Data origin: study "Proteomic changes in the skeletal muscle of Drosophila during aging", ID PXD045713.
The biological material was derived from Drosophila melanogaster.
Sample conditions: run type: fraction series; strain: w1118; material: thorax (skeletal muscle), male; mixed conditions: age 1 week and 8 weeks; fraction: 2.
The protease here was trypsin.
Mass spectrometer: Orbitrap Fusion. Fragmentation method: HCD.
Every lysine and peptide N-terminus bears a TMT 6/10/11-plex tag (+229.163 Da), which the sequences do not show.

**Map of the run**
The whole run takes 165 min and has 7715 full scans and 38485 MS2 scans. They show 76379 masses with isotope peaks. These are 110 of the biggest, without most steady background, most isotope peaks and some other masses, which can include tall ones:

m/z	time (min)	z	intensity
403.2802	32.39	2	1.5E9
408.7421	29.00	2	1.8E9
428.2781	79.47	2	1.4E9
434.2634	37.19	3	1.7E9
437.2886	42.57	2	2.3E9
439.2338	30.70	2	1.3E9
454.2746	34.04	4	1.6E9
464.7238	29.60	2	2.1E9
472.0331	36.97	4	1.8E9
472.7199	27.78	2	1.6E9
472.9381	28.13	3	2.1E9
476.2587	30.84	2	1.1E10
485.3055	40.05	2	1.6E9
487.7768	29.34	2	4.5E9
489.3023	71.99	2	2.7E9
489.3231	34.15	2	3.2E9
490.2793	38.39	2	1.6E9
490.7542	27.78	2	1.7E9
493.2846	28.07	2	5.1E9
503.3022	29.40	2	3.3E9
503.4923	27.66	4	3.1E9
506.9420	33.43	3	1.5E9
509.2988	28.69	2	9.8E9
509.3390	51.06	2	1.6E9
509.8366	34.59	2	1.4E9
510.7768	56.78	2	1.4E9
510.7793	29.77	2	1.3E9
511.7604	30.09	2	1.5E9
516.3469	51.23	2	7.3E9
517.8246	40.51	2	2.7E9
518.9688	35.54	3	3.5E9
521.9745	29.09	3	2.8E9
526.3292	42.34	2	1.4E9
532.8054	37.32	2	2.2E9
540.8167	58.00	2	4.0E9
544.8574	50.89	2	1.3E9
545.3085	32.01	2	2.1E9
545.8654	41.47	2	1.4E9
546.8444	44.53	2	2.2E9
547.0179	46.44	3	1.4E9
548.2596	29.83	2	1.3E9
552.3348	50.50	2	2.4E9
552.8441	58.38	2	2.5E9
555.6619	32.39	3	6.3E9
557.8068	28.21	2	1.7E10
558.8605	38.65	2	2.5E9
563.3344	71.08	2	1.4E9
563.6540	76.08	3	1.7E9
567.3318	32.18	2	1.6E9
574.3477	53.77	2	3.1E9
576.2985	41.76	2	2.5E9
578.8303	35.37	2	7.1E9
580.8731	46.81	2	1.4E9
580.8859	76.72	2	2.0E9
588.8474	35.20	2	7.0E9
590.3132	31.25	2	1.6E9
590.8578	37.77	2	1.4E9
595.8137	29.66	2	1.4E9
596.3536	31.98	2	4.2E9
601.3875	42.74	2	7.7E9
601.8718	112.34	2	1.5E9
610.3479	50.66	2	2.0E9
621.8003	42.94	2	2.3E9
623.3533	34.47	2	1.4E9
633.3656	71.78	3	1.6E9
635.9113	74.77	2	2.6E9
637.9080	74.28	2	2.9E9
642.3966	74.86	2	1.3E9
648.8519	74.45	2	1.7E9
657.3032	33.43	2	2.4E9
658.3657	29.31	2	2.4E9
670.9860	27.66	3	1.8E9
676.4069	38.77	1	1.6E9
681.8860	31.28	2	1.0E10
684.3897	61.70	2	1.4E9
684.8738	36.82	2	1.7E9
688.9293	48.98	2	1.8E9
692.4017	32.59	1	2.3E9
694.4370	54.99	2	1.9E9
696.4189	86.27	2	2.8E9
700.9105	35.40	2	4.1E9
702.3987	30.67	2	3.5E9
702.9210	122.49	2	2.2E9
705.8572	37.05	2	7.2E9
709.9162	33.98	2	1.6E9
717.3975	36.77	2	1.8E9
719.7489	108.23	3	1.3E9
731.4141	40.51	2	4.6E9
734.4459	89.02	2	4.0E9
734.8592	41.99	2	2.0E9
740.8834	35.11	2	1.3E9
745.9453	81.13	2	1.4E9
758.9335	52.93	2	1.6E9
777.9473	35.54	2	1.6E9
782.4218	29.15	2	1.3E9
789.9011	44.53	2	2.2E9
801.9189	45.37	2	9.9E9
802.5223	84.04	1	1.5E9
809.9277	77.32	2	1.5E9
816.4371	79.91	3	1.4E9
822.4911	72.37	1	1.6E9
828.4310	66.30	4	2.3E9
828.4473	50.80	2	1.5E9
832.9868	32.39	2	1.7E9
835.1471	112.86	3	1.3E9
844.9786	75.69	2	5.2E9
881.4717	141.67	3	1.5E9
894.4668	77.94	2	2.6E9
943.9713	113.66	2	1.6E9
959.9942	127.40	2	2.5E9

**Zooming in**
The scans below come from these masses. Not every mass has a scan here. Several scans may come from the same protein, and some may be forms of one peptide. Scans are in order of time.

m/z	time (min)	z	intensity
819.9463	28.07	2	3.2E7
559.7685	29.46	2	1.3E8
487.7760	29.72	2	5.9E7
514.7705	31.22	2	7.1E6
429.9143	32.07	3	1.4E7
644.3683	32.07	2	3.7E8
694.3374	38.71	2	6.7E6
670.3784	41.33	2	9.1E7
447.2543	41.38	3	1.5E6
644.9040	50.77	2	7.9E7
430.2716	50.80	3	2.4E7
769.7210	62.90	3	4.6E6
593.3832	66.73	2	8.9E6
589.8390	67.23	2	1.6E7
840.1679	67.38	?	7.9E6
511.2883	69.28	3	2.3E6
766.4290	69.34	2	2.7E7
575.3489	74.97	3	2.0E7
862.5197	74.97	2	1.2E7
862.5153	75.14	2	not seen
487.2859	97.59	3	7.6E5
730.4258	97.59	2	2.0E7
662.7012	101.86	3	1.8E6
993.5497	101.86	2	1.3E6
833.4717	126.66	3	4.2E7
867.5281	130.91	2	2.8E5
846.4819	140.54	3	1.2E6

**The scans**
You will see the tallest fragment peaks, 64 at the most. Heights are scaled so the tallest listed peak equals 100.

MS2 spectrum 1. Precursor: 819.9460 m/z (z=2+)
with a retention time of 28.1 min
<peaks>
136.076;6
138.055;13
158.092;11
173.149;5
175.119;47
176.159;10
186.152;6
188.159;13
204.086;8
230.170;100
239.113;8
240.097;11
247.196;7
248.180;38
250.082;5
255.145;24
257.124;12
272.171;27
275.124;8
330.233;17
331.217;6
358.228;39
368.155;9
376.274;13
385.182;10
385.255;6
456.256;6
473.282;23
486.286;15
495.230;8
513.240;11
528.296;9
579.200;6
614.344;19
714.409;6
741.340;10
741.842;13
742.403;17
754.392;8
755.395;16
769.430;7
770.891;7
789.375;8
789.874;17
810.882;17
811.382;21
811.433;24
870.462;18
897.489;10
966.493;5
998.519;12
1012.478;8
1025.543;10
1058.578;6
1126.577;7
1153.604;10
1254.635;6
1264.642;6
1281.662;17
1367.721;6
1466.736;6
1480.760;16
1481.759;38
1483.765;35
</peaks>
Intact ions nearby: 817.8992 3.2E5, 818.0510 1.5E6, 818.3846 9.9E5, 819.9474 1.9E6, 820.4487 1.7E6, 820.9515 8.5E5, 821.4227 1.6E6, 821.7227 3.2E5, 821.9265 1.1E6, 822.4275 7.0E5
Ion assignments: y1-NH3 = 158.092; y1 = 175.119; intact tag = 230.170; y2-NH3 = 255.145; y2 = 272.171; a1 = 330.233; b1 = 358.228; QQQ internal = 385.182; y3 = 385.255; b2 = 486.286; QQQQ internal = 513.240; b3 = 614.344; a4 = 714.409; b4 = 742.403; y6 = 769.430; p-NH3 2+ = 811.433; b5 = 870.462; y7 = 897.489; b6 = 998.519; y8 = 1025.543; b7 = 1126.577; y9 = 1153.604; b8 = 1254.635; y10-NH3 = 1264.642; y10 = 1281.662; b9 = 1367.721
Peptide: QQQQQQQQLPR
Reliability: confident, 99%

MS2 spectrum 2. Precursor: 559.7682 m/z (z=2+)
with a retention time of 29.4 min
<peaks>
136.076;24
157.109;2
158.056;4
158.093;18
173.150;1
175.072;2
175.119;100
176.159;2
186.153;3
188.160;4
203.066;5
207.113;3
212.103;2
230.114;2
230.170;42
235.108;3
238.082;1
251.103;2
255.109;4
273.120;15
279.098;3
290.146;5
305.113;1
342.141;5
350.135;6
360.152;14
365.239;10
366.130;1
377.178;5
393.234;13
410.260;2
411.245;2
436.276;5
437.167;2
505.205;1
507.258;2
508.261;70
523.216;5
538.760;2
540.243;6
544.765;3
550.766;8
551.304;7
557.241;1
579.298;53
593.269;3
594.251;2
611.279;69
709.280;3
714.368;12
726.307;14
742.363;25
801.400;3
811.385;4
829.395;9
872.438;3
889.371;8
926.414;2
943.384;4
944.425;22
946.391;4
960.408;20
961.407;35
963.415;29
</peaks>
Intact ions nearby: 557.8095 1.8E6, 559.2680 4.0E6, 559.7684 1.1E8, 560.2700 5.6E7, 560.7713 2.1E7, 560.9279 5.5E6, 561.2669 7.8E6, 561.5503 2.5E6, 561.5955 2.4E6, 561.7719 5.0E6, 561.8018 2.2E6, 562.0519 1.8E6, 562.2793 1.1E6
Ion assignments: Y immonium = 136.076; y1-H2O = 157.109; y1-NH3 = 158.093; SD-CO internal = 175.072; y1 = 175.119; SD internal = 203.066; AY-CO internal = 207.113; intact tag = 230.170; AY internal = 235.108; YS internal = 251.103; y2-NH3 = 273.120; y2 = 290.146; DAY internal = 350.135; y3-NH3 = 360.152; a1 = 365.239; YSD internal = 366.130; y3 = 377.178; b1 = 393.234; DAYS internal = 437.167; b2 = 508.261; y4-NH3 = 523.216; y4 = 540.243; p-H2O 2+ = 550.766; a3 = 551.304; b3 = 579.298; y5-H2O = 593.269; y5-NH3 = 594.251; y5 = 611.279; y6-NH3 = 709.280; a4 = 714.368; y6 = 726.307; b4 = 742.363; a5 = 801.400; b5-H2O = 811.385; b5 = 829.395; b6-H2O = 926.414; b6 = 944.425
Peptide: YDAYSDR
Reliability: confident, 99%

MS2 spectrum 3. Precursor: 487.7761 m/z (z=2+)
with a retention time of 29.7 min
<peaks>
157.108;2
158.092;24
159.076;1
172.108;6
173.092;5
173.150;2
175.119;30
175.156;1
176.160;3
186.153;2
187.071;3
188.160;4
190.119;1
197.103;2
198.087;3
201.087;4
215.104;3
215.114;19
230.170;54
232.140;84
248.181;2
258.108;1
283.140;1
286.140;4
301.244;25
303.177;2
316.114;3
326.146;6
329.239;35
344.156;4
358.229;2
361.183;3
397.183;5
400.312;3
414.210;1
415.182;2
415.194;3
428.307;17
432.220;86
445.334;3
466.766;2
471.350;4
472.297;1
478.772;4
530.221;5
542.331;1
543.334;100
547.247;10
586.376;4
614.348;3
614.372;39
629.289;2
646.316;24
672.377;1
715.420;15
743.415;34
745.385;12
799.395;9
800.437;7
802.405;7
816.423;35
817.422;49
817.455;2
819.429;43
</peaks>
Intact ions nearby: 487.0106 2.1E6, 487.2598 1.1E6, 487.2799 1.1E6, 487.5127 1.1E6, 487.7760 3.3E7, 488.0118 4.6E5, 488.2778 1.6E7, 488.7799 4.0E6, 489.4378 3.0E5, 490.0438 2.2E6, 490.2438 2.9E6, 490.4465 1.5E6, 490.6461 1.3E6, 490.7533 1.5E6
Ion assignments: y1-H2O = 157.108; y1-NH3 = 158.092; DA-CO internal = 159.076; AE-CO internal = 173.092; y1 = 175.119; DA internal = 187.071; AE internal = 201.087; VD internal = 215.104; y2-NH3 = 215.114; intact tag = 230.170; y2 = 232.140; AEG internal = 258.108; VDA internal = 286.140; a1 = 301.244; DAE internal = 316.114; b1 = 329.239; y3-NH3 = 344.156; y3 = 361.183; a2 = 400.312; y4-H2O = 414.210; VDAE internal = 415.182; y4-NH3 = 415.194; b2 = 428.307; y4 = 432.220; p-H2O 2+ = 478.772; y5-NH3 = 530.221; b3 = 543.334; y5 = 547.247; a4 = 586.376; b4 = 614.372; y6-NH3 = 629.289; y6 = 646.316; a5 = 715.420; b5 = 743.415; b6 = 800.437
Peptide: VVDAEGR
Reliability: confident, 99%

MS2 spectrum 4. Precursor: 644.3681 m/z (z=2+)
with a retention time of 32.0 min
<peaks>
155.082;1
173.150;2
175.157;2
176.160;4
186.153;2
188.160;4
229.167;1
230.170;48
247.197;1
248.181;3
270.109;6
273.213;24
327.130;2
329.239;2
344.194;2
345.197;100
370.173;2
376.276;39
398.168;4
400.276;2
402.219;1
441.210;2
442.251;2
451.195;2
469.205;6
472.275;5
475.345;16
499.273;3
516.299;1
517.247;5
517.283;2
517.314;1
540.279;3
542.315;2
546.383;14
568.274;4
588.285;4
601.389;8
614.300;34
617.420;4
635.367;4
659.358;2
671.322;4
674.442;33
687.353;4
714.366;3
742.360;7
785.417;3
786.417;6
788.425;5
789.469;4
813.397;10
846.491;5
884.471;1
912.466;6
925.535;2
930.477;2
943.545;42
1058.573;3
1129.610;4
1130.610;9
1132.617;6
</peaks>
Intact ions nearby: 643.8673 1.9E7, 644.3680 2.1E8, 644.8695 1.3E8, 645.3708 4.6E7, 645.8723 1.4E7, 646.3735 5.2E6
Ion assignments: PG internal = 155.082; intact tag = 230.170; PGD internal = 270.109; PGDG internal = 327.130; b1 = 345.197; y1 = 376.276; PGDGA internal = 398.168; b2 = 442.251; PGDGAA internal = 469.205; y8 2+ = 472.275; y2 = 475.345; b3 = 499.273; y3 = 546.383; b4 = 614.300; y4 = 617.420; p-H2O 2+ = 635.367; b5 = 671.322; y5 = 674.442; a6 = 714.366; b6 = 742.360; y6 = 789.469; b7 = 813.397; y7 = 846.491; a8 = 884.471; b8 = 912.466; y8-H2O = 925.535; y8 = 943.545
Peptide: DPGDGAAVK
Reliability: confident, 99%

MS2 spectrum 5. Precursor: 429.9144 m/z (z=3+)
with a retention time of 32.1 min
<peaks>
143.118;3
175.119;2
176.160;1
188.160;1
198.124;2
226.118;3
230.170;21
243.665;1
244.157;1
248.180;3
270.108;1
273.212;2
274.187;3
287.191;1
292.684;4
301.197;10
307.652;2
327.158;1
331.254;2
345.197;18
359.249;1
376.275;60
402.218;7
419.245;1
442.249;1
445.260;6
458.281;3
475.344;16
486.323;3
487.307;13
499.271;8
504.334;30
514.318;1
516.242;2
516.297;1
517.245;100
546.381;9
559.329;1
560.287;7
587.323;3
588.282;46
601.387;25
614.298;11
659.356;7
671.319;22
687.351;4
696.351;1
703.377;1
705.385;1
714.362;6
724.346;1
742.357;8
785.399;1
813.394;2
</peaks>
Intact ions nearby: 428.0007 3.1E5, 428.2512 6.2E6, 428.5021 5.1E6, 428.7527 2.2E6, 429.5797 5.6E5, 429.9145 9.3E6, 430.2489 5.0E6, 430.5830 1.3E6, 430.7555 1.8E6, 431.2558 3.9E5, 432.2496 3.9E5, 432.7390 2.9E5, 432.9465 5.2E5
The same neutral mass as scan 4, at another charge and at about the same time. Shared peaks include that scan's b3, b4, b5, b6, b7, y1, y2 and y3.
Ion assignments: intact tag = 230.170; PGD internal = 270.108; b1 = 345.197; y1-NH3 = 359.249; y1 = 376.275; b2 = 442.249; y2 = 475.344; b3 = 499.271; y3 = 546.381; b4 = 614.298; b5 = 671.319; a6 = 714.362; b6-H2O = 724.346; b6 = 742.357; a7 = 785.399; b7 = 813.394
Peptide: DPGDGAAVK
Reliability: confident, 99%

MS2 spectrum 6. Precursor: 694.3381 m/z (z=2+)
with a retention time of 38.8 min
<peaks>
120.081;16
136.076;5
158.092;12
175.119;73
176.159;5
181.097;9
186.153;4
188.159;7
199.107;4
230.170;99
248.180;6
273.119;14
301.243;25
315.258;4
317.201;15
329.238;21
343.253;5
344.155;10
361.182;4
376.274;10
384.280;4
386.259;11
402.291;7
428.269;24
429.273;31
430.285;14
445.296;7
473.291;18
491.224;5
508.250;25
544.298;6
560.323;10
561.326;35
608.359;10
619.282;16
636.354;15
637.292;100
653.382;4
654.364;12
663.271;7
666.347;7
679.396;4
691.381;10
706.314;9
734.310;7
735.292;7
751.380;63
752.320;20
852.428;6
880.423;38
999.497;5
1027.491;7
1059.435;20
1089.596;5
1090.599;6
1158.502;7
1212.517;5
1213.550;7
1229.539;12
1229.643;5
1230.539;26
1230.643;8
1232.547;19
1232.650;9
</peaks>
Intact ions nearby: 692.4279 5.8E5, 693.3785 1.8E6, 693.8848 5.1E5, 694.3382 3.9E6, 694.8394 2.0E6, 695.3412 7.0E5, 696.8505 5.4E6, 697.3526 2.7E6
Ion assignments: F immonium = 120.081; Y immonium = 136.076; y1-NH3 = 158.092; y1 = 175.119; intact tag = 230.170; y2-NH3 = 273.119; a1 = 301.243; b1 = 329.238; y3-NH3 = 344.155; y3 = 361.182; b2 = 386.259; a3 = 445.296; b3 = 473.291; y4-NH3 = 491.224; y4 = 508.250; a4 = 608.359; y5-H2O = 619.282; b4 = 636.354; y5 = 637.292; y6-H2O = 734.310; y6-NH3 = 735.292; b5 = 751.380; y6 = 752.320; a6 = 852.428; b6 = 880.423; a7 = 999.497; b7 = 1027.491; y9 = 1059.435; b9 = 1213.550
Peptide: VGSYDEFADR
Reliability: confident, 99%

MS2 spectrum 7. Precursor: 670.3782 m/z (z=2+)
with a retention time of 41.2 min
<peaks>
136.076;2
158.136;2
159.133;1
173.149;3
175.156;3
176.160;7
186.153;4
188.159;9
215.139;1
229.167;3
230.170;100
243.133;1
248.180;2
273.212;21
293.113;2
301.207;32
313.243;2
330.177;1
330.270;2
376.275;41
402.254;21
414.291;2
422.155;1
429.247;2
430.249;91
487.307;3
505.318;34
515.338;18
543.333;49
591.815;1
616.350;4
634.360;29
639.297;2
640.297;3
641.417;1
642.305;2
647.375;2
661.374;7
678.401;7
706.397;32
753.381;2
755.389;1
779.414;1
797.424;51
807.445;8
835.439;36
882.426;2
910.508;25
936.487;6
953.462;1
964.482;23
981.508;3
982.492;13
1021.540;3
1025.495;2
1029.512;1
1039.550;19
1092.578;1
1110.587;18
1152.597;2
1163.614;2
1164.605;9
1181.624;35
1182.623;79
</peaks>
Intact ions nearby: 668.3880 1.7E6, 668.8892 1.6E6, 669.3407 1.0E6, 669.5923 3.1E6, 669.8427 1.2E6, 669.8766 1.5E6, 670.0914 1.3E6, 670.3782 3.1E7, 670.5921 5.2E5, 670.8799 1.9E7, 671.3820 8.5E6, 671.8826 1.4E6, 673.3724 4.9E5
Ion assignments: Y immonium = 136.076; EI-CO internal = 215.139; intact tag = 230.170; EI internal = 243.133; a1 = 273.212; YE internal = 293.113; b1 = 301.207; y1 = 376.275; a2 = 402.254; YEE internal = 422.155; b2 = 430.249; y2-H2O = 487.307; y2 = 505.318; a3 = 515.338; b3 = 543.333; y3-H2O = 616.350; y3 = 634.360; p-H2O 2+ = 661.374; a4 = 678.401; b4 = 706.397; y4-H2O = 779.414; y4 = 797.424; a5 = 807.445; b5 = 835.439; y5 = 910.508; a6 = 936.487; b6 = 964.482; y6-H2O = 1021.540; y6 = 1039.550
Peptide: AEIYEEK
Reliability: confident, 99%

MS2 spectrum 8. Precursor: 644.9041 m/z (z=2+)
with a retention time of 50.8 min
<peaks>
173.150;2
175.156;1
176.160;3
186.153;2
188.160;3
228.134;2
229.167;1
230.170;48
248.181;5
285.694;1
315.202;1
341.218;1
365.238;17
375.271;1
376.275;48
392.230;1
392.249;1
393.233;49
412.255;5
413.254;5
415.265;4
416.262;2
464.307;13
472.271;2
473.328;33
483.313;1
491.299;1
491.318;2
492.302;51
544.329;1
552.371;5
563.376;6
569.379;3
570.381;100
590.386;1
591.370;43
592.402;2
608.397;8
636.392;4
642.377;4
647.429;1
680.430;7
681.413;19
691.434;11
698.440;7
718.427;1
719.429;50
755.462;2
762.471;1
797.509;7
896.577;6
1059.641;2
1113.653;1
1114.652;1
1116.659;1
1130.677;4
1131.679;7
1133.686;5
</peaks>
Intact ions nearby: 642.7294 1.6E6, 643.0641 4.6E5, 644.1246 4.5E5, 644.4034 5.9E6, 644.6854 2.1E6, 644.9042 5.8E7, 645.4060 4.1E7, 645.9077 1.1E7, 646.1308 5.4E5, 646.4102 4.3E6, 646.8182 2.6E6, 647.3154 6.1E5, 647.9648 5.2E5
Ion assignments: VQ internal = 228.134; intact tag = 230.170; a1 = 365.238; y1 = 376.275; b1 = 393.233; a2 = 464.307; y2 = 473.328; b2 = 492.302; y3-H2O = 552.371; a3 = 563.376; y3 = 570.381; b3 = 591.370; p-NH3 2+ = 636.392; y4-H2O = 680.430; y4-NH3 = 681.413; a4 = 691.434; y4 = 698.440; b4 = 719.429; y5 = 797.509; y6 = 896.577
Peptide: YVVQPPK
Reliability: confident, 99%

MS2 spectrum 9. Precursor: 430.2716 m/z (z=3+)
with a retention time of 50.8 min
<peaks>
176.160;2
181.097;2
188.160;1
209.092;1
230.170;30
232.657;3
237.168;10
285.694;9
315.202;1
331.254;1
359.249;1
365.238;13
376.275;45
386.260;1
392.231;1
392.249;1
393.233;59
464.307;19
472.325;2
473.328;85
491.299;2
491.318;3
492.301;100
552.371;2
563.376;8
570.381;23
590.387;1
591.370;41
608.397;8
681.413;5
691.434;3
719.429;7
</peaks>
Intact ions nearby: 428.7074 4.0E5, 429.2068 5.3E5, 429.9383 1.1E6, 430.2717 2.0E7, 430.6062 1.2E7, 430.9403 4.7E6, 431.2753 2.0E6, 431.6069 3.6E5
Same neutral mass as scan 8, at another charge and at about the same time. Recurring here: that scan's b1, b2, b3, b4, y1, y2 and y3.
Ion assignments: intact tag = 230.170; y2 2+ = 237.168; y3 2+ = 285.694; y1-NH3 = 359.249; a1 = 365.238; y1 = 376.275; b1 = 393.233; a2 = 464.307; y2 = 473.328; b2 = 492.301; y3-H2O = 552.371; a3 = 563.376; y3 = 570.381; b3 = 591.370; y4-NH3 = 681.413; a4 = 691.434; b4 = 719.429
Peptide: YVVQPPK
Reliability: confident, 99%

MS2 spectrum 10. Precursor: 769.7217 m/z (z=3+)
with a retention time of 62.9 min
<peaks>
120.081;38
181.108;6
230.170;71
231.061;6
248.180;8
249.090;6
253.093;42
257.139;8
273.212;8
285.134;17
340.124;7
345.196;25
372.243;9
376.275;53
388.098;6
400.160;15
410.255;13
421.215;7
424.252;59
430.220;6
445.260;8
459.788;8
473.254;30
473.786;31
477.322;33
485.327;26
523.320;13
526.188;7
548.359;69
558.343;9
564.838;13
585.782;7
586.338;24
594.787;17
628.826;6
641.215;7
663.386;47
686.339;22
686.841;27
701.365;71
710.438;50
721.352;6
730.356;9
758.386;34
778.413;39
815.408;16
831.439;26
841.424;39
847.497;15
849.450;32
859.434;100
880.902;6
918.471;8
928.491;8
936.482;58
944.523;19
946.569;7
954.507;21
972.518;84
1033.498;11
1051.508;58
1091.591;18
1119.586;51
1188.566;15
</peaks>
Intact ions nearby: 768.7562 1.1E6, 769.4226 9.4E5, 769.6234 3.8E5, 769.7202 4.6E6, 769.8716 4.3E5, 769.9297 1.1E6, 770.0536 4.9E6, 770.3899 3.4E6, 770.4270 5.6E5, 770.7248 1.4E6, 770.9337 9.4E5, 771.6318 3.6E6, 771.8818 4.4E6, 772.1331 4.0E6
Ion assignments: F immonium = 120.081; intact tag = 230.170; DD internal = 231.061; HD internal = 253.093; FH-CO internal = 257.139; FH internal = 285.134; HDS internal = 340.124; b1 = 345.196; y1 = 376.275; FHD internal = 400.160; a2 = 445.260; b2 = 473.254; y2 = 477.322; y3 = 548.359; a3 = 558.343; y9-H2O 2+ = 585.782; b3 = 586.338; y9 2+ = 594.787; b9 2+ = 628.826; y4 = 663.386; b10 2+ = 686.339; b10 2+ 13C = 686.841; b4 = 701.365; b5 = 758.386; y5 = 778.413; y6-H2O = 831.439; b6-H2O = 841.424; y6 = 849.450; b6 = 859.434; y7-H2O = 918.471; y7 = 936.482; a7 = 944.523; b7-H2O = 954.507; b7 = 972.518; y8-H2O = 1033.498; y8 = 1051.508; a8 = 1091.591; b8 = 1119.586; y9 = 1188.566
Peptide: DQLDGTLFHDSADDATK
Reliability: confident, 99%

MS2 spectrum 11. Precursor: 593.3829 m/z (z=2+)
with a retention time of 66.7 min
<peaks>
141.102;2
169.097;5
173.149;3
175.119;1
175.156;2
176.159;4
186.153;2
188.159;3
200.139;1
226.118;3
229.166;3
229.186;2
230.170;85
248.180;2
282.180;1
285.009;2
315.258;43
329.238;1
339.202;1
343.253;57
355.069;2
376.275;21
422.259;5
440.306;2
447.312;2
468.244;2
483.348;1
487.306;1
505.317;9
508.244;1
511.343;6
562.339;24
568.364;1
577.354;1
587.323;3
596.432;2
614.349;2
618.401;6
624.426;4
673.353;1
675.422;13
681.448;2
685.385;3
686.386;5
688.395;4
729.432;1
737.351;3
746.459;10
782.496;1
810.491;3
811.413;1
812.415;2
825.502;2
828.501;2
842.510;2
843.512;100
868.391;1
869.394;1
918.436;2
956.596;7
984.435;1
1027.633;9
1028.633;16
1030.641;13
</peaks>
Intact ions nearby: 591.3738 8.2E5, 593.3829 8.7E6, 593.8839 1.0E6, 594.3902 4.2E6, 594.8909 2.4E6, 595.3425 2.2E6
Ion assignments: PA-CO internal = 141.102; PA internal = 169.097; intact tag = 230.170; PAI internal = 282.180; a1 = 315.258; PAIG internal = 339.202; b1 = 343.253; y1 = 376.275; y6 2+ = 422.259; b2 = 440.306; PAIGE internal = 468.244; a3 = 483.348; y2-H2O = 487.306; y2 = 505.317; b3 = 511.343; y3 = 562.339; a4 = 596.432; b4 = 624.426; y4 = 675.422; b5 = 681.448; y5-NH3 = 729.432; y5 = 746.459; a6 = 782.496; b6 = 810.491; y6-H2O = 825.502; y6 = 843.512
Peptide: LPAIGEK
Reliability: confident, 99%

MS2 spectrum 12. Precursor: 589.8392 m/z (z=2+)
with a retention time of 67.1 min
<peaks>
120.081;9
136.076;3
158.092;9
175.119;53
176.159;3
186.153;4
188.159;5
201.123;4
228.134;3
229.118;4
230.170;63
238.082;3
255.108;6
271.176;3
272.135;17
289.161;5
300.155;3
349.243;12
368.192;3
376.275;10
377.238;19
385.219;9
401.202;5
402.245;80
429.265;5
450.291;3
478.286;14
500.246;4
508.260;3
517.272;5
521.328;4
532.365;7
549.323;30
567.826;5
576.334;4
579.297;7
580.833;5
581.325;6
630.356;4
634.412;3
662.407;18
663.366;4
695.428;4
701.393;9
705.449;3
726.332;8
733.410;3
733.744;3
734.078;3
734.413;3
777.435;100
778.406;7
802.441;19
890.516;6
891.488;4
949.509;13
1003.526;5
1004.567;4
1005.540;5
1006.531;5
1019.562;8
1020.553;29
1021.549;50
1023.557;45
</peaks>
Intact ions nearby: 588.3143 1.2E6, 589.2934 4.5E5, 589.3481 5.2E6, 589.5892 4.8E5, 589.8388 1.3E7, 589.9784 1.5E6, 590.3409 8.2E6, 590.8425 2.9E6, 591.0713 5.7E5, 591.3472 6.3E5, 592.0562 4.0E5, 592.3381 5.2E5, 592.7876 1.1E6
Ion assignments: F immonium = 120.081; y1-NH3 = 158.092; y1 = 175.119; LD-CO internal = 201.123; IN internal = 228.134; LD internal = 229.118; intact tag = 230.170; y2-NH3 = 272.135; y2 = 289.161; ALD internal = 300.155; a1 = 349.243; b1 = 377.238; y3-NH3 = 385.219; TALD internal = 401.202; y3 = 402.245; a2 = 450.291; b2 = 478.286; y4-NH3 = 500.246; y4 = 517.272; a3 = 521.328; b3 = 549.323; p-H2O 2+ = 580.833; p-NH3 2+ = 581.325; y5 = 630.356; a4 = 634.412; b4 = 662.407; y6 = 701.393; b5 = 777.435; y7 = 802.441; b6 = 890.516; b7 = 1004.567
Peptide: FTALDINR
Reliability: confident, 99%

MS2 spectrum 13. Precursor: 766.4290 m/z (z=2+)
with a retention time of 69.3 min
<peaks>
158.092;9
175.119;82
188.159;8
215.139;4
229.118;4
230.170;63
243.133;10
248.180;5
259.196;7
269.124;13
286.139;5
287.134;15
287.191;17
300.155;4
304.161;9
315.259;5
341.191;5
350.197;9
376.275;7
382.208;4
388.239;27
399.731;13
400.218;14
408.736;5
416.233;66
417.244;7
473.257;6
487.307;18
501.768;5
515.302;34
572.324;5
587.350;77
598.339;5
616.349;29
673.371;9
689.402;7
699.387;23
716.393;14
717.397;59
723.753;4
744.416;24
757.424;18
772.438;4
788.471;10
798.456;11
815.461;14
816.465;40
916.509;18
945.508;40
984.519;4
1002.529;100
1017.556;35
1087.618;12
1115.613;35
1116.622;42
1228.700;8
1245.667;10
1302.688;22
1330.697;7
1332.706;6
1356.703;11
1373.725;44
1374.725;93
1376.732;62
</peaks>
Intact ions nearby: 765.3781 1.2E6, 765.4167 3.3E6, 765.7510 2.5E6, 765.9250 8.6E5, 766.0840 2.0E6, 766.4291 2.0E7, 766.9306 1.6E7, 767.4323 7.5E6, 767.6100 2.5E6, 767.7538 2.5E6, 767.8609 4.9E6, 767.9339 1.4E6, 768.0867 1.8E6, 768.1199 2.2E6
Ion assignments: y1-NH3 = 158.092; y1 = 175.119; IE-CO internal = 215.139; EV internal = 229.118; intact tag = 230.170; IE internal = 243.133; a1 = 259.196; VEG internal = 286.139; y2-NH3 = 287.134; b1 = 287.191; EGI internal = 300.155; y2 = 304.161; a2 = 388.239; y3-NH3 = 400.218; b2 = 416.233; y3 = 417.244; a3 = 487.307; b3 = 515.302; y5 = 587.350; b4-H2O = 598.339; b4 = 616.349; a5 = 689.402; b5-H2O = 699.387; y6 = 716.393; b5 = 717.397; p-H2O 2+ = 757.424; a6 = 788.471; b6-H2O = 798.456; y7 = 815.461; b6 = 816.465; y8 = 916.509; b7 = 945.508; b8-H2O = 984.519; b8 = 1002.529; y9 = 1017.556; a9 = 1087.618; b9 = 1115.613; y10 = 1116.622; b10 = 1228.700; y11 = 1245.667
Peptide: GEVTTVEGIIER
Reliability: confident, 99%

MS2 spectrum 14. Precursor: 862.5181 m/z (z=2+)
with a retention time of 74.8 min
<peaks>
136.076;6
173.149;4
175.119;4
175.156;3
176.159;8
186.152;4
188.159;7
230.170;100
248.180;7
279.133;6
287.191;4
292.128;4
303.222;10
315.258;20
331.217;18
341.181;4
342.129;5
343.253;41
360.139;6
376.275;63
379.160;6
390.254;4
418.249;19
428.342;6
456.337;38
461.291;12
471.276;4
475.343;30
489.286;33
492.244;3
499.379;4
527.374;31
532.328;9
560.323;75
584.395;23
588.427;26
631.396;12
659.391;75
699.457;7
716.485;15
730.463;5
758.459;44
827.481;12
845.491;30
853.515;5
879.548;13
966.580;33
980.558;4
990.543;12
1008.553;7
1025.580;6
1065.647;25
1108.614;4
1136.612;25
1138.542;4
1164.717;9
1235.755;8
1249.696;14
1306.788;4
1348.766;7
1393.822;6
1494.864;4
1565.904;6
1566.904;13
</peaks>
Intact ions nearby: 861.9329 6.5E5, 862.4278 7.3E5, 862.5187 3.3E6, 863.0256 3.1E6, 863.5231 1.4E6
Ion assignments: Y immonium = 136.076; intact tag = 230.170; YQ internal = 292.128; a1 = 303.222; b1 = 331.217; y1 = 376.275; SYQ internal = 379.160; a2 = 390.254; b2 = 418.249; a3 = 461.291; b3-H2O = 471.276; y2 = 475.343; b3 = 489.286; SYQL internal = 492.244; a4 = 532.328; b4 = 560.323; y3 = 588.427; a5 = 631.396; b5 = 659.391; y4-NH3 = 699.457; y4 = 716.485; a6 = 730.463; b6 = 758.459; b7-H2O = 827.481; b7 = 845.491; p-H2O 2+ = 853.515; y5 = 879.548; y6 = 966.580; a8 = 980.558; b8-H2O = 990.543; b8 = 1008.553; y7 = 1065.647; a9 = 1108.614; b9 = 1136.612; y8 = 1164.717; y9 = 1235.755; b10 = 1249.696; y10 = 1306.788; b11 = 1348.766; y11 = 1393.822
Peptide: TSAAVVSYQLVK
Reliability: confident, 99%

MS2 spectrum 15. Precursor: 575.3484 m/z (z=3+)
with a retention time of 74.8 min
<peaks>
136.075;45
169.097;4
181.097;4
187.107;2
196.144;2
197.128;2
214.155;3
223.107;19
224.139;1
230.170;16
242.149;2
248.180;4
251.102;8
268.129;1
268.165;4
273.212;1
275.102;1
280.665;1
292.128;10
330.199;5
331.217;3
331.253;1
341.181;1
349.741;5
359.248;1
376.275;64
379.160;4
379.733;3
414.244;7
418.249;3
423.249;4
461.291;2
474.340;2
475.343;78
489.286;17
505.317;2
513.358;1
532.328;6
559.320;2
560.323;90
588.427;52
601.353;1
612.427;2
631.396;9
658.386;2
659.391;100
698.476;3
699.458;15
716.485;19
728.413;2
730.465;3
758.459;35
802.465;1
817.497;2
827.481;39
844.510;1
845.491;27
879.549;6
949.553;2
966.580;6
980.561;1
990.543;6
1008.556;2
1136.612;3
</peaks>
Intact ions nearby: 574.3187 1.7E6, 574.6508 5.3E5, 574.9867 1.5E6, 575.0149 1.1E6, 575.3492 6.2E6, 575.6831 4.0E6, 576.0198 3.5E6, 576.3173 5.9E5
Same neutral mass as scan 14, at another charge and at about the same time. The peaks in common include that scan's b8, b9, y1, y2, y3, y4, y5 and y6.
Ion assignments: Y immonium = 136.075; VS-H2O internal = 169.097; VS internal = 187.107; QL-CO internal = 214.155; SY-CO internal = 223.107; intact tag = 230.170; QL internal = 242.149; SY internal = 251.102; YQ internal = 292.128; b1 = 331.217; y1-NH3 = 359.248; y1 = 376.275; SYQ internal = 379.160; b2 = 418.249; a3 = 461.291; y2 = 475.343; b3 = 489.286; a4 = 532.328; b4 = 560.323; y3 = 588.427; a5 = 631.396; b5 = 659.391; y4-H2O = 698.476; y4-NH3 = 699.458; y4 = 716.485; a6 = 730.465; b6 = 758.459; a7 = 817.497; b7-H2O = 827.481; b7 = 845.491; y5 = 879.549; y6-NH3 = 949.553; y6 = 966.580; a8 = 980.561; b8-H2O = 990.543; b8 = 1008.556; b9 = 1136.612
Peptide: TSAAVVSYQLVK
Reliability: confident, 99%

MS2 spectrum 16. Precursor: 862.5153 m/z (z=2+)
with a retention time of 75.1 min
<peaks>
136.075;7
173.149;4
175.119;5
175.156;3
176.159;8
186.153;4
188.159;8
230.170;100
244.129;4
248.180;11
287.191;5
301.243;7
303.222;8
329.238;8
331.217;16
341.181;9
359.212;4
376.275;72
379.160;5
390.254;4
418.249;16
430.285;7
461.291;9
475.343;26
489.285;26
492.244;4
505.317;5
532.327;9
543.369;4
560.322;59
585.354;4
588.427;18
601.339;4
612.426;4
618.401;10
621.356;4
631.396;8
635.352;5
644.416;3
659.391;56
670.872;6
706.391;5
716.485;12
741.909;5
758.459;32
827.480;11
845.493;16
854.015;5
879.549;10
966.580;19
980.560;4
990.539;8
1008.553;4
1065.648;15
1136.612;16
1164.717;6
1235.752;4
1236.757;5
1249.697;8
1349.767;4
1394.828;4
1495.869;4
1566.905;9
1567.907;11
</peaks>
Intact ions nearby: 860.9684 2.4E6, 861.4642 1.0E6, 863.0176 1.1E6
The same precursor as scan 14 and at about the same time. The peaks in common include that scan's y2, y3, y4, y5, y6, y7, y8 and y9.
Ion assignments: Y immonium = 136.075; intact tag = 230.170; a1 = 303.222; b1 = 331.217; y1 = 376.275; SYQ internal = 379.160; a2 = 390.254; b2 = 418.249; a3 = 461.291; y2 = 475.343; b3 = 489.285; SYQL internal = 492.244; a4 = 532.327; b4 = 560.322; y3 = 588.427; a5 = 631.396; b5 = 659.391; y4 = 716.485; b6 = 758.459; b7-H2O = 827.480; b7 = 845.493; y5 = 879.549; y6 = 966.580; a8 = 980.560; b8-H2O = 990.539; b8 = 1008.553; y7 = 1065.648; b9 = 1136.612; y8 = 1164.717; y9 = 1235.752; y9 13C = 1236.757; b10 = 1249.697
Peptide: TSAAVVSYQLVK
Reliability: probable, 90%

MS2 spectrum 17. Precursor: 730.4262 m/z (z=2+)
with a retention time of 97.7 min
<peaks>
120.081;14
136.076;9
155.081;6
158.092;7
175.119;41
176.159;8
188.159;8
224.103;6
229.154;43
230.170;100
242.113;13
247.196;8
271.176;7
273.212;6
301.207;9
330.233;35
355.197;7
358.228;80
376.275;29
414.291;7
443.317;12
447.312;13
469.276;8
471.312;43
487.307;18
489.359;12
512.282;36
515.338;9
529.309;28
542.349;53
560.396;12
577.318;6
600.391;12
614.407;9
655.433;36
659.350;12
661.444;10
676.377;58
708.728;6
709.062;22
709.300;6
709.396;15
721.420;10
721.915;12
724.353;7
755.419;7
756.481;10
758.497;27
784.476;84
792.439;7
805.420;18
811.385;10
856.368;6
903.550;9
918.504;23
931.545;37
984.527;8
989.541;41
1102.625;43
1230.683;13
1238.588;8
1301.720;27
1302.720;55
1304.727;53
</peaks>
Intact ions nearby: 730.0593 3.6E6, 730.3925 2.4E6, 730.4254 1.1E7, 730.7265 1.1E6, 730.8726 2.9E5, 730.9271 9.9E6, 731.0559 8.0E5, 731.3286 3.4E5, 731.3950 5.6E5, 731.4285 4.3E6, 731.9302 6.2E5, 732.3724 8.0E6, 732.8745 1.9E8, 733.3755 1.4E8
Ion assignments: F immonium = 120.081; PG internal = 155.081; y1-NH3 = 158.092; y1 = 175.119; PGS-H2O internal = 224.103; intact tag = 230.170; PGS internal = 242.113; y2-NH3 = 271.176; a1 = 330.233; PGSL internal = 355.197; b1 = 358.228; a2 = 443.317; b2 = 471.312; y5-NH3 = 512.282; y5 = 529.309; b3 = 542.349; b4 = 655.433; y6-NH3 = 659.350; y6 = 676.377; p-H2O 2+ = 721.420; p-NH3 2+ = 721.915; a5 = 756.481; b5 = 784.476; y7 = 805.420; a6 = 903.550; y8 = 918.504; b6 = 931.545; y9 = 989.541; y10 = 1102.625
Peptide: QLALEFPGSLR
Reliability: confident, 99%

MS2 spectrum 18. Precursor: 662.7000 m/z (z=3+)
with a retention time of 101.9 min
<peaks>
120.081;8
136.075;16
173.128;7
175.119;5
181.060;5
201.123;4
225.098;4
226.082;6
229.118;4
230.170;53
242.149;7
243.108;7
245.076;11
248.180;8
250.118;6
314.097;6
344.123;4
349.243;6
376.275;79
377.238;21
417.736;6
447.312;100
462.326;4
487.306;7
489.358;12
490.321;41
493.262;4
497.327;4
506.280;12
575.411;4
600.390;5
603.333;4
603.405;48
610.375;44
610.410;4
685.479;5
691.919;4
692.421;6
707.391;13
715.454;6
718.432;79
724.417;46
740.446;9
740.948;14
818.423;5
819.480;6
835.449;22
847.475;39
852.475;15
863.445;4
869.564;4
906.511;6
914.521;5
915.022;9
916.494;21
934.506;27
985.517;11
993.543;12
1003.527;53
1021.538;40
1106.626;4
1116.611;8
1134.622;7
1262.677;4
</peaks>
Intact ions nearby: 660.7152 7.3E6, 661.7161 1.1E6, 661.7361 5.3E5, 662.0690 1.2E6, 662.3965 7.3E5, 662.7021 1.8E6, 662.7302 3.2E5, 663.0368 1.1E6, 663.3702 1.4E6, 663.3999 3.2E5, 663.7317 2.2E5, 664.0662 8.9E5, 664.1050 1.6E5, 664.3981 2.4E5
Ion assignments: F immonium = 120.081; Y immonium = 136.075; SL-CO internal = 173.128; SL internal = 201.123; ID internal = 229.118; intact tag = 230.170; LQ internal = 242.149; QN internal = 243.108; DE internal = 245.076; a1 = 349.243; y1 = 376.275; b1 = 377.238; y2 = 447.312; a2 = 462.326; b2 = 490.321; a3 = 575.411; b3 = 603.405; y3 = 610.375; y4-NH3 = 707.391; b4 = 718.432; y4 = 724.417; a5 = 819.480; y5-NH3 = 835.449; b5 = 847.475; y5 = 852.475; a6 = 906.511; b6-H2O = 916.494; b6 = 934.506; p 2+ = 993.543; b7-H2O = 1003.527; b7 = 1021.538; a8 = 1106.626; b8-H2O = 1116.611; b8 = 1134.622; b9 = 1262.677
Peptide: FLIDESSLQNYAK
Reliability: confident, 99%

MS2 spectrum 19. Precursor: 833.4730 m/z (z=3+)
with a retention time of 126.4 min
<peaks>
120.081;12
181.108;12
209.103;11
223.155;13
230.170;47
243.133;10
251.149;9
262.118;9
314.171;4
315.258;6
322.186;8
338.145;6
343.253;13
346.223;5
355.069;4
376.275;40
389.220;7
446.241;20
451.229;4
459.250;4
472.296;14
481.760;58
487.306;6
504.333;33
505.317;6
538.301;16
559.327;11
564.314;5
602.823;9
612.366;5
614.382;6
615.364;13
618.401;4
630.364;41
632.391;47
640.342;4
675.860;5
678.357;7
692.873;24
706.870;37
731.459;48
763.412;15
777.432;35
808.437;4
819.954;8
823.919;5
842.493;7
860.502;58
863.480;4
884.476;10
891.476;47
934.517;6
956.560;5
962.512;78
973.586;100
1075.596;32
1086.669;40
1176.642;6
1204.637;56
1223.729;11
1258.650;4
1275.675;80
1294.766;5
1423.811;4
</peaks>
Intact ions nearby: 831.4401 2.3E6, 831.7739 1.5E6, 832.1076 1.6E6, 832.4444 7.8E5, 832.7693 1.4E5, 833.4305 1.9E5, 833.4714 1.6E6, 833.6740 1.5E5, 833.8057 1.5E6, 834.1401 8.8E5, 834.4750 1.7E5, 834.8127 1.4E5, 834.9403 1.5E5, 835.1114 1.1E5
Ion assignments: F immonium = 120.081; AH-CO internal = 181.108; AH internal = 209.103; HI-CO internal = 223.155; intact tag = 230.170; LE internal = 243.133; HI internal = 251.149; FN internal = 262.118; ALE internal = 314.171; a1 = 315.258; AHI internal = 322.186; EAH internal = 338.145; b1 = 343.253; y1 = 376.275; FNAL internal = 446.241; LEAH internal = 451.229; b2 = 472.296; y2 = 504.333; b3 = 559.327; y8 2+ = 612.366; y3-H2O = 614.382; y3-NH3 = 615.364; b4 = 630.364; y3 = 632.391; b11 2+ = 706.870; y4 = 731.459; b12 2+ = 763.412; b5 = 777.432; b13 2+ = 819.954; y5-H2O = 842.493; y5 = 860.502; a6 = 863.480; b14 2+ = 884.476; b6 = 891.476; a7 = 934.517; y6-NH3 = 956.560; b7 = 962.512; y6 = 973.586; b8 = 1075.596; y7 = 1086.669; a9 = 1176.642; b9 = 1204.637; y8 = 1223.729; b10-NH3 = 1258.650; b10 = 1275.675; y9 = 1294.766; y10 = 1423.811
Peptide: LESAFNALEAHIIEVQQK
Reliability: confident, 99%

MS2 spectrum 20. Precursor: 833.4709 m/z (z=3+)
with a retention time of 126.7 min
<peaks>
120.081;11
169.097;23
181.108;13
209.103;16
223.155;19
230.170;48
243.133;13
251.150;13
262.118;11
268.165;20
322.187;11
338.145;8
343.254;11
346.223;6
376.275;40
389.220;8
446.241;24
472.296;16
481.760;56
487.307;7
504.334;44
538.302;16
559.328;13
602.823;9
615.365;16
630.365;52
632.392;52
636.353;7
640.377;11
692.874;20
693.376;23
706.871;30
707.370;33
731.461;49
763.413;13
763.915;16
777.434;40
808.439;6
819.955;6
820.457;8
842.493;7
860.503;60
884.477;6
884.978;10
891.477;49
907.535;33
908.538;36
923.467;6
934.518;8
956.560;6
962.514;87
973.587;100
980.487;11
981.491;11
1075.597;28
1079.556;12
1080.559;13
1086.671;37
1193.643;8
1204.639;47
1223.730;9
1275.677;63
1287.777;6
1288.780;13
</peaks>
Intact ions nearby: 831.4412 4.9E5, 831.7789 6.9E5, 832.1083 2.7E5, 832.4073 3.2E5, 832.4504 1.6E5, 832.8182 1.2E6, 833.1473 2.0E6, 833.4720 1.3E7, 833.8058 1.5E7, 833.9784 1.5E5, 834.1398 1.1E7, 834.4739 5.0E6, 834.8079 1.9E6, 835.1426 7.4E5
Same precursor as scan 19 and at about the same time. Recurring here: scan 19's y1, y2, y3, y4, y5, y6, y7 and y8.
Ion assignments: F immonium = 120.081; AH-CO internal = 181.108; AH internal = 209.103; HI-CO internal = 223.155; intact tag = 230.170; LE internal = 243.133; HI internal = 251.150; FN internal = 262.118; AHI internal = 322.187; EAH internal = 338.145; b1 = 343.254; y1 = 376.275; FNAL internal = 446.241; b2 = 472.296; y2 = 504.334; b3 = 559.328; y3-NH3 = 615.365; b4 = 630.365; y3 = 632.392; b11 2+ = 706.871; b11 2+ 13C = 707.370; y4 = 731.461; b12 2+ = 763.413; b12 2+ 13C = 763.915; b5 = 777.434; b13 2+ = 819.955; b13 2+ 13C = 820.457; y5-H2O = 842.493; y5 = 860.503; b14 2+ = 884.477; b14 2+ 13C = 884.978; b6 = 891.477; a7 = 934.518; y6-NH3 = 956.560; b7 = 962.514; y6 = 973.587; b8 = 1075.597; y7 = 1086.671; b9 = 1204.639; y8 = 1223.730; b10 = 1275.677
Peptide: LESAFNALEAHIIEVQQK
Reliability: confident, 99%

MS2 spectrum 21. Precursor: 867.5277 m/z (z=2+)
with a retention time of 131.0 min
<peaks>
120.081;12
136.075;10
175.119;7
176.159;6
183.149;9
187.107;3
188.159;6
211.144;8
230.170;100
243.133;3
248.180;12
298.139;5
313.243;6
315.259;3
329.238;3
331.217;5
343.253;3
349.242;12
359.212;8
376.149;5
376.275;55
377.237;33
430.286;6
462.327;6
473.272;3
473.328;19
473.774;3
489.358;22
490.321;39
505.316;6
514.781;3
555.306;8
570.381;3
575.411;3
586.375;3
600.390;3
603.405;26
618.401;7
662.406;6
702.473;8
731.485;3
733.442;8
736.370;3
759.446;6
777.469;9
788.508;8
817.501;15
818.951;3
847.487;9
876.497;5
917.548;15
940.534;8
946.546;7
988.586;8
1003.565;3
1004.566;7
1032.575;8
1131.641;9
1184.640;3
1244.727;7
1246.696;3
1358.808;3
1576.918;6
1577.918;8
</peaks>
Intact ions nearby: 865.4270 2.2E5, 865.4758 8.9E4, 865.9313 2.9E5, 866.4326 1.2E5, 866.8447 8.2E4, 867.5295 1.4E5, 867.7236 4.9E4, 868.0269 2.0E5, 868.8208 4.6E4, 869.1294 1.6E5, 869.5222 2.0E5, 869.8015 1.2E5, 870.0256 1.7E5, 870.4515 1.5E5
Ion assignments: F immonium = 120.081; intact tag = 230.170; LE internal = 243.133; a1 = 349.242; y1 = 376.275; b1 = 377.237; a2 = 462.327; y2 = 489.358; b2 = 490.321; a3 = 575.411; y3-H2O = 600.390; b3 = 603.405; y3 = 618.401; b4 = 702.473; y4 = 731.485; y5 = 788.508; b5 = 817.501; y6 = 917.548; b6 = 946.546; b7 = 1003.565; y7 = 1032.575; y8 = 1131.641; y9 = 1244.727
Peptide: FLLVDEGLELK
Reliability: confident, 99%

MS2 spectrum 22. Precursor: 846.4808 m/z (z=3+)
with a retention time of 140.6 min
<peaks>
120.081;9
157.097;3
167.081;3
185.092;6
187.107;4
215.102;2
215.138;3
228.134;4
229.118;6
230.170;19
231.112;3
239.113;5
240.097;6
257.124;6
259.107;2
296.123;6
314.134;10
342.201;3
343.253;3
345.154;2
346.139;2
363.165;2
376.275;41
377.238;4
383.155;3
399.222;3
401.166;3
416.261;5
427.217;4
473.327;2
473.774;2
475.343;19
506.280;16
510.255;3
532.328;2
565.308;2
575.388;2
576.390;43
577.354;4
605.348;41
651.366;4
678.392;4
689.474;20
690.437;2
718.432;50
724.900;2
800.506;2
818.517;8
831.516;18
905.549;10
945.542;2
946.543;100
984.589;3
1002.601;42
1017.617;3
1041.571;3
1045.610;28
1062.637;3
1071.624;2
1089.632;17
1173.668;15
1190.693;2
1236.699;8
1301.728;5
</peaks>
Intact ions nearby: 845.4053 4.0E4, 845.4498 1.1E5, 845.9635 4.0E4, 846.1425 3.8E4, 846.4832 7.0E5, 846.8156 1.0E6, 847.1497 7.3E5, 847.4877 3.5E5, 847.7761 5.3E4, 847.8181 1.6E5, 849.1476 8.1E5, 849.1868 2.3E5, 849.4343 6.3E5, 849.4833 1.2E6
Ion assignments: F immonium = 120.081; SP-CO internal = 157.097; SP-H2O internal = 167.081; SP internal = 185.092; DV-CO internal = 187.107; DV internal = 215.102; IT internal = 215.138; VQ internal = 228.134; EV internal = 229.118; intact tag = 230.170; QQ internal = 257.124; PSE-H2O internal = 296.123; PSE internal = 314.134; EVI internal = 342.201; QFS-H2O internal = 345.154; QFS internal = 363.165; y1 = 376.275; b1 = 377.238; SPSE internal = 401.166; PSEI internal = 427.217; y2 = 475.343; b2 = 506.280; y3 = 576.390; a3 = 577.354; b3 = 605.348; y4 = 689.474; a4 = 690.437; b4 = 718.432; y5-H2O = 800.506; y5 = 818.517; b5 = 831.516; y6 = 905.549; b6 = 946.543; y7-H2O = 984.589; y7 = 1002.601; a7 = 1017.617; b7 = 1045.610; y8-H2O = 1071.624; y8 = 1089.632; b8 = 1173.668; y9 = 1236.699; b9 = 1301.728
Peptide: FEVILDVQQFSPSEITVK
Reliability: confident, 99%

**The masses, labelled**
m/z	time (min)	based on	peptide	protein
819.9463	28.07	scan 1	QQQQQQQQLPR	nocte
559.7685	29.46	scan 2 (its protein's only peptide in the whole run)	YDAYSDR	FI07321p (Q8SYN3) (rests on one peptide)
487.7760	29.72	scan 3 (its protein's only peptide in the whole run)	VVDAEGR	Acsf2 (rests on one peptide)
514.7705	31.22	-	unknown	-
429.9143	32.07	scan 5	DPGDGAAVK	Grp170
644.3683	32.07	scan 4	DPGDGAAVK	Grp170
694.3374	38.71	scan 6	VGSYDEFADR	AGBE-RA
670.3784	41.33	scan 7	AEIYEEK	Grp170
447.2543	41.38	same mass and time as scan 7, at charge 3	AEIYEEK	Grp170
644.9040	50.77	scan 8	YVVQPPK	AGBE-RA
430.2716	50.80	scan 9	YVVQPPK	AGBE-RA
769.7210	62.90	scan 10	DQLDGTLFHDSADDATK	Zpr1
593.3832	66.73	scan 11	LPAIGEK	nocte
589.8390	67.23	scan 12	FTALDINR	nocte
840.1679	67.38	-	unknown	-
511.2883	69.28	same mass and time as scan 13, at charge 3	GEVTTVEGIIER	Zpr1
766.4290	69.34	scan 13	GEVTTVEGIIER	Zpr1
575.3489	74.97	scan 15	TSAAVVSYQLVK	Grp170
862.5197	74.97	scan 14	TSAAVVSYQLVK	Grp170
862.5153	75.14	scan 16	TSAAVVSYQLVK	Grp170
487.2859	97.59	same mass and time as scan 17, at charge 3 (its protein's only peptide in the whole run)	QLALEFPGSLR	EMC2B (rests on one peptide)
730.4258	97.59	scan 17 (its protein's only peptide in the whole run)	QLALEFPGSLR	EMC2B (rests on one peptide)
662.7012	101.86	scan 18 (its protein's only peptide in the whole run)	FLIDESSLQNYAK	Ten-m (rests on one peptide)
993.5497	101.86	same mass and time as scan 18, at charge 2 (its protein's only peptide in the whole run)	FLIDESSLQNYAK	Ten-m (rests on one peptide)
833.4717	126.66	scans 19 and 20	LESAFNALEAHIIEVQQK	Grp170
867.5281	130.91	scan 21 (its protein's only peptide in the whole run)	FLLVDEGLELK	Rtc1 (rests on one peptide)
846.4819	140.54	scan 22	FEVILDVQQFSPSEITVK	l(2)efl

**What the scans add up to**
- Scans 1, 11 and 12: 3 peptides of LP18708p (nocte, Q9W2U7). These scans cover residues 17-24, 826-836 and 1357-1363 of its 2309 residues.
- Scans 4, 5, 7, 14, 15, 16, 19 and 20: 4 peptides of Hypoxia up-regulated protein 1 (Grp170, O46067). These scans cover residues 225-236, 437-445, 674-691 and 729-735 of its 923 residues.
- Scans 6, 8 and 9: 2 peptides of 1,4-alpha-glucan branching enzyme (AGBE-RA, U3NIM6). These scans cover residues 181-187 and 237-246 of its 724 residues.
- Scans 10 and 13: 2 peptides of Zinc finger protein ZPR1 (Zpr1, Q9W379). These scans cover residues 133-144 and 365-381 of its 457 residues.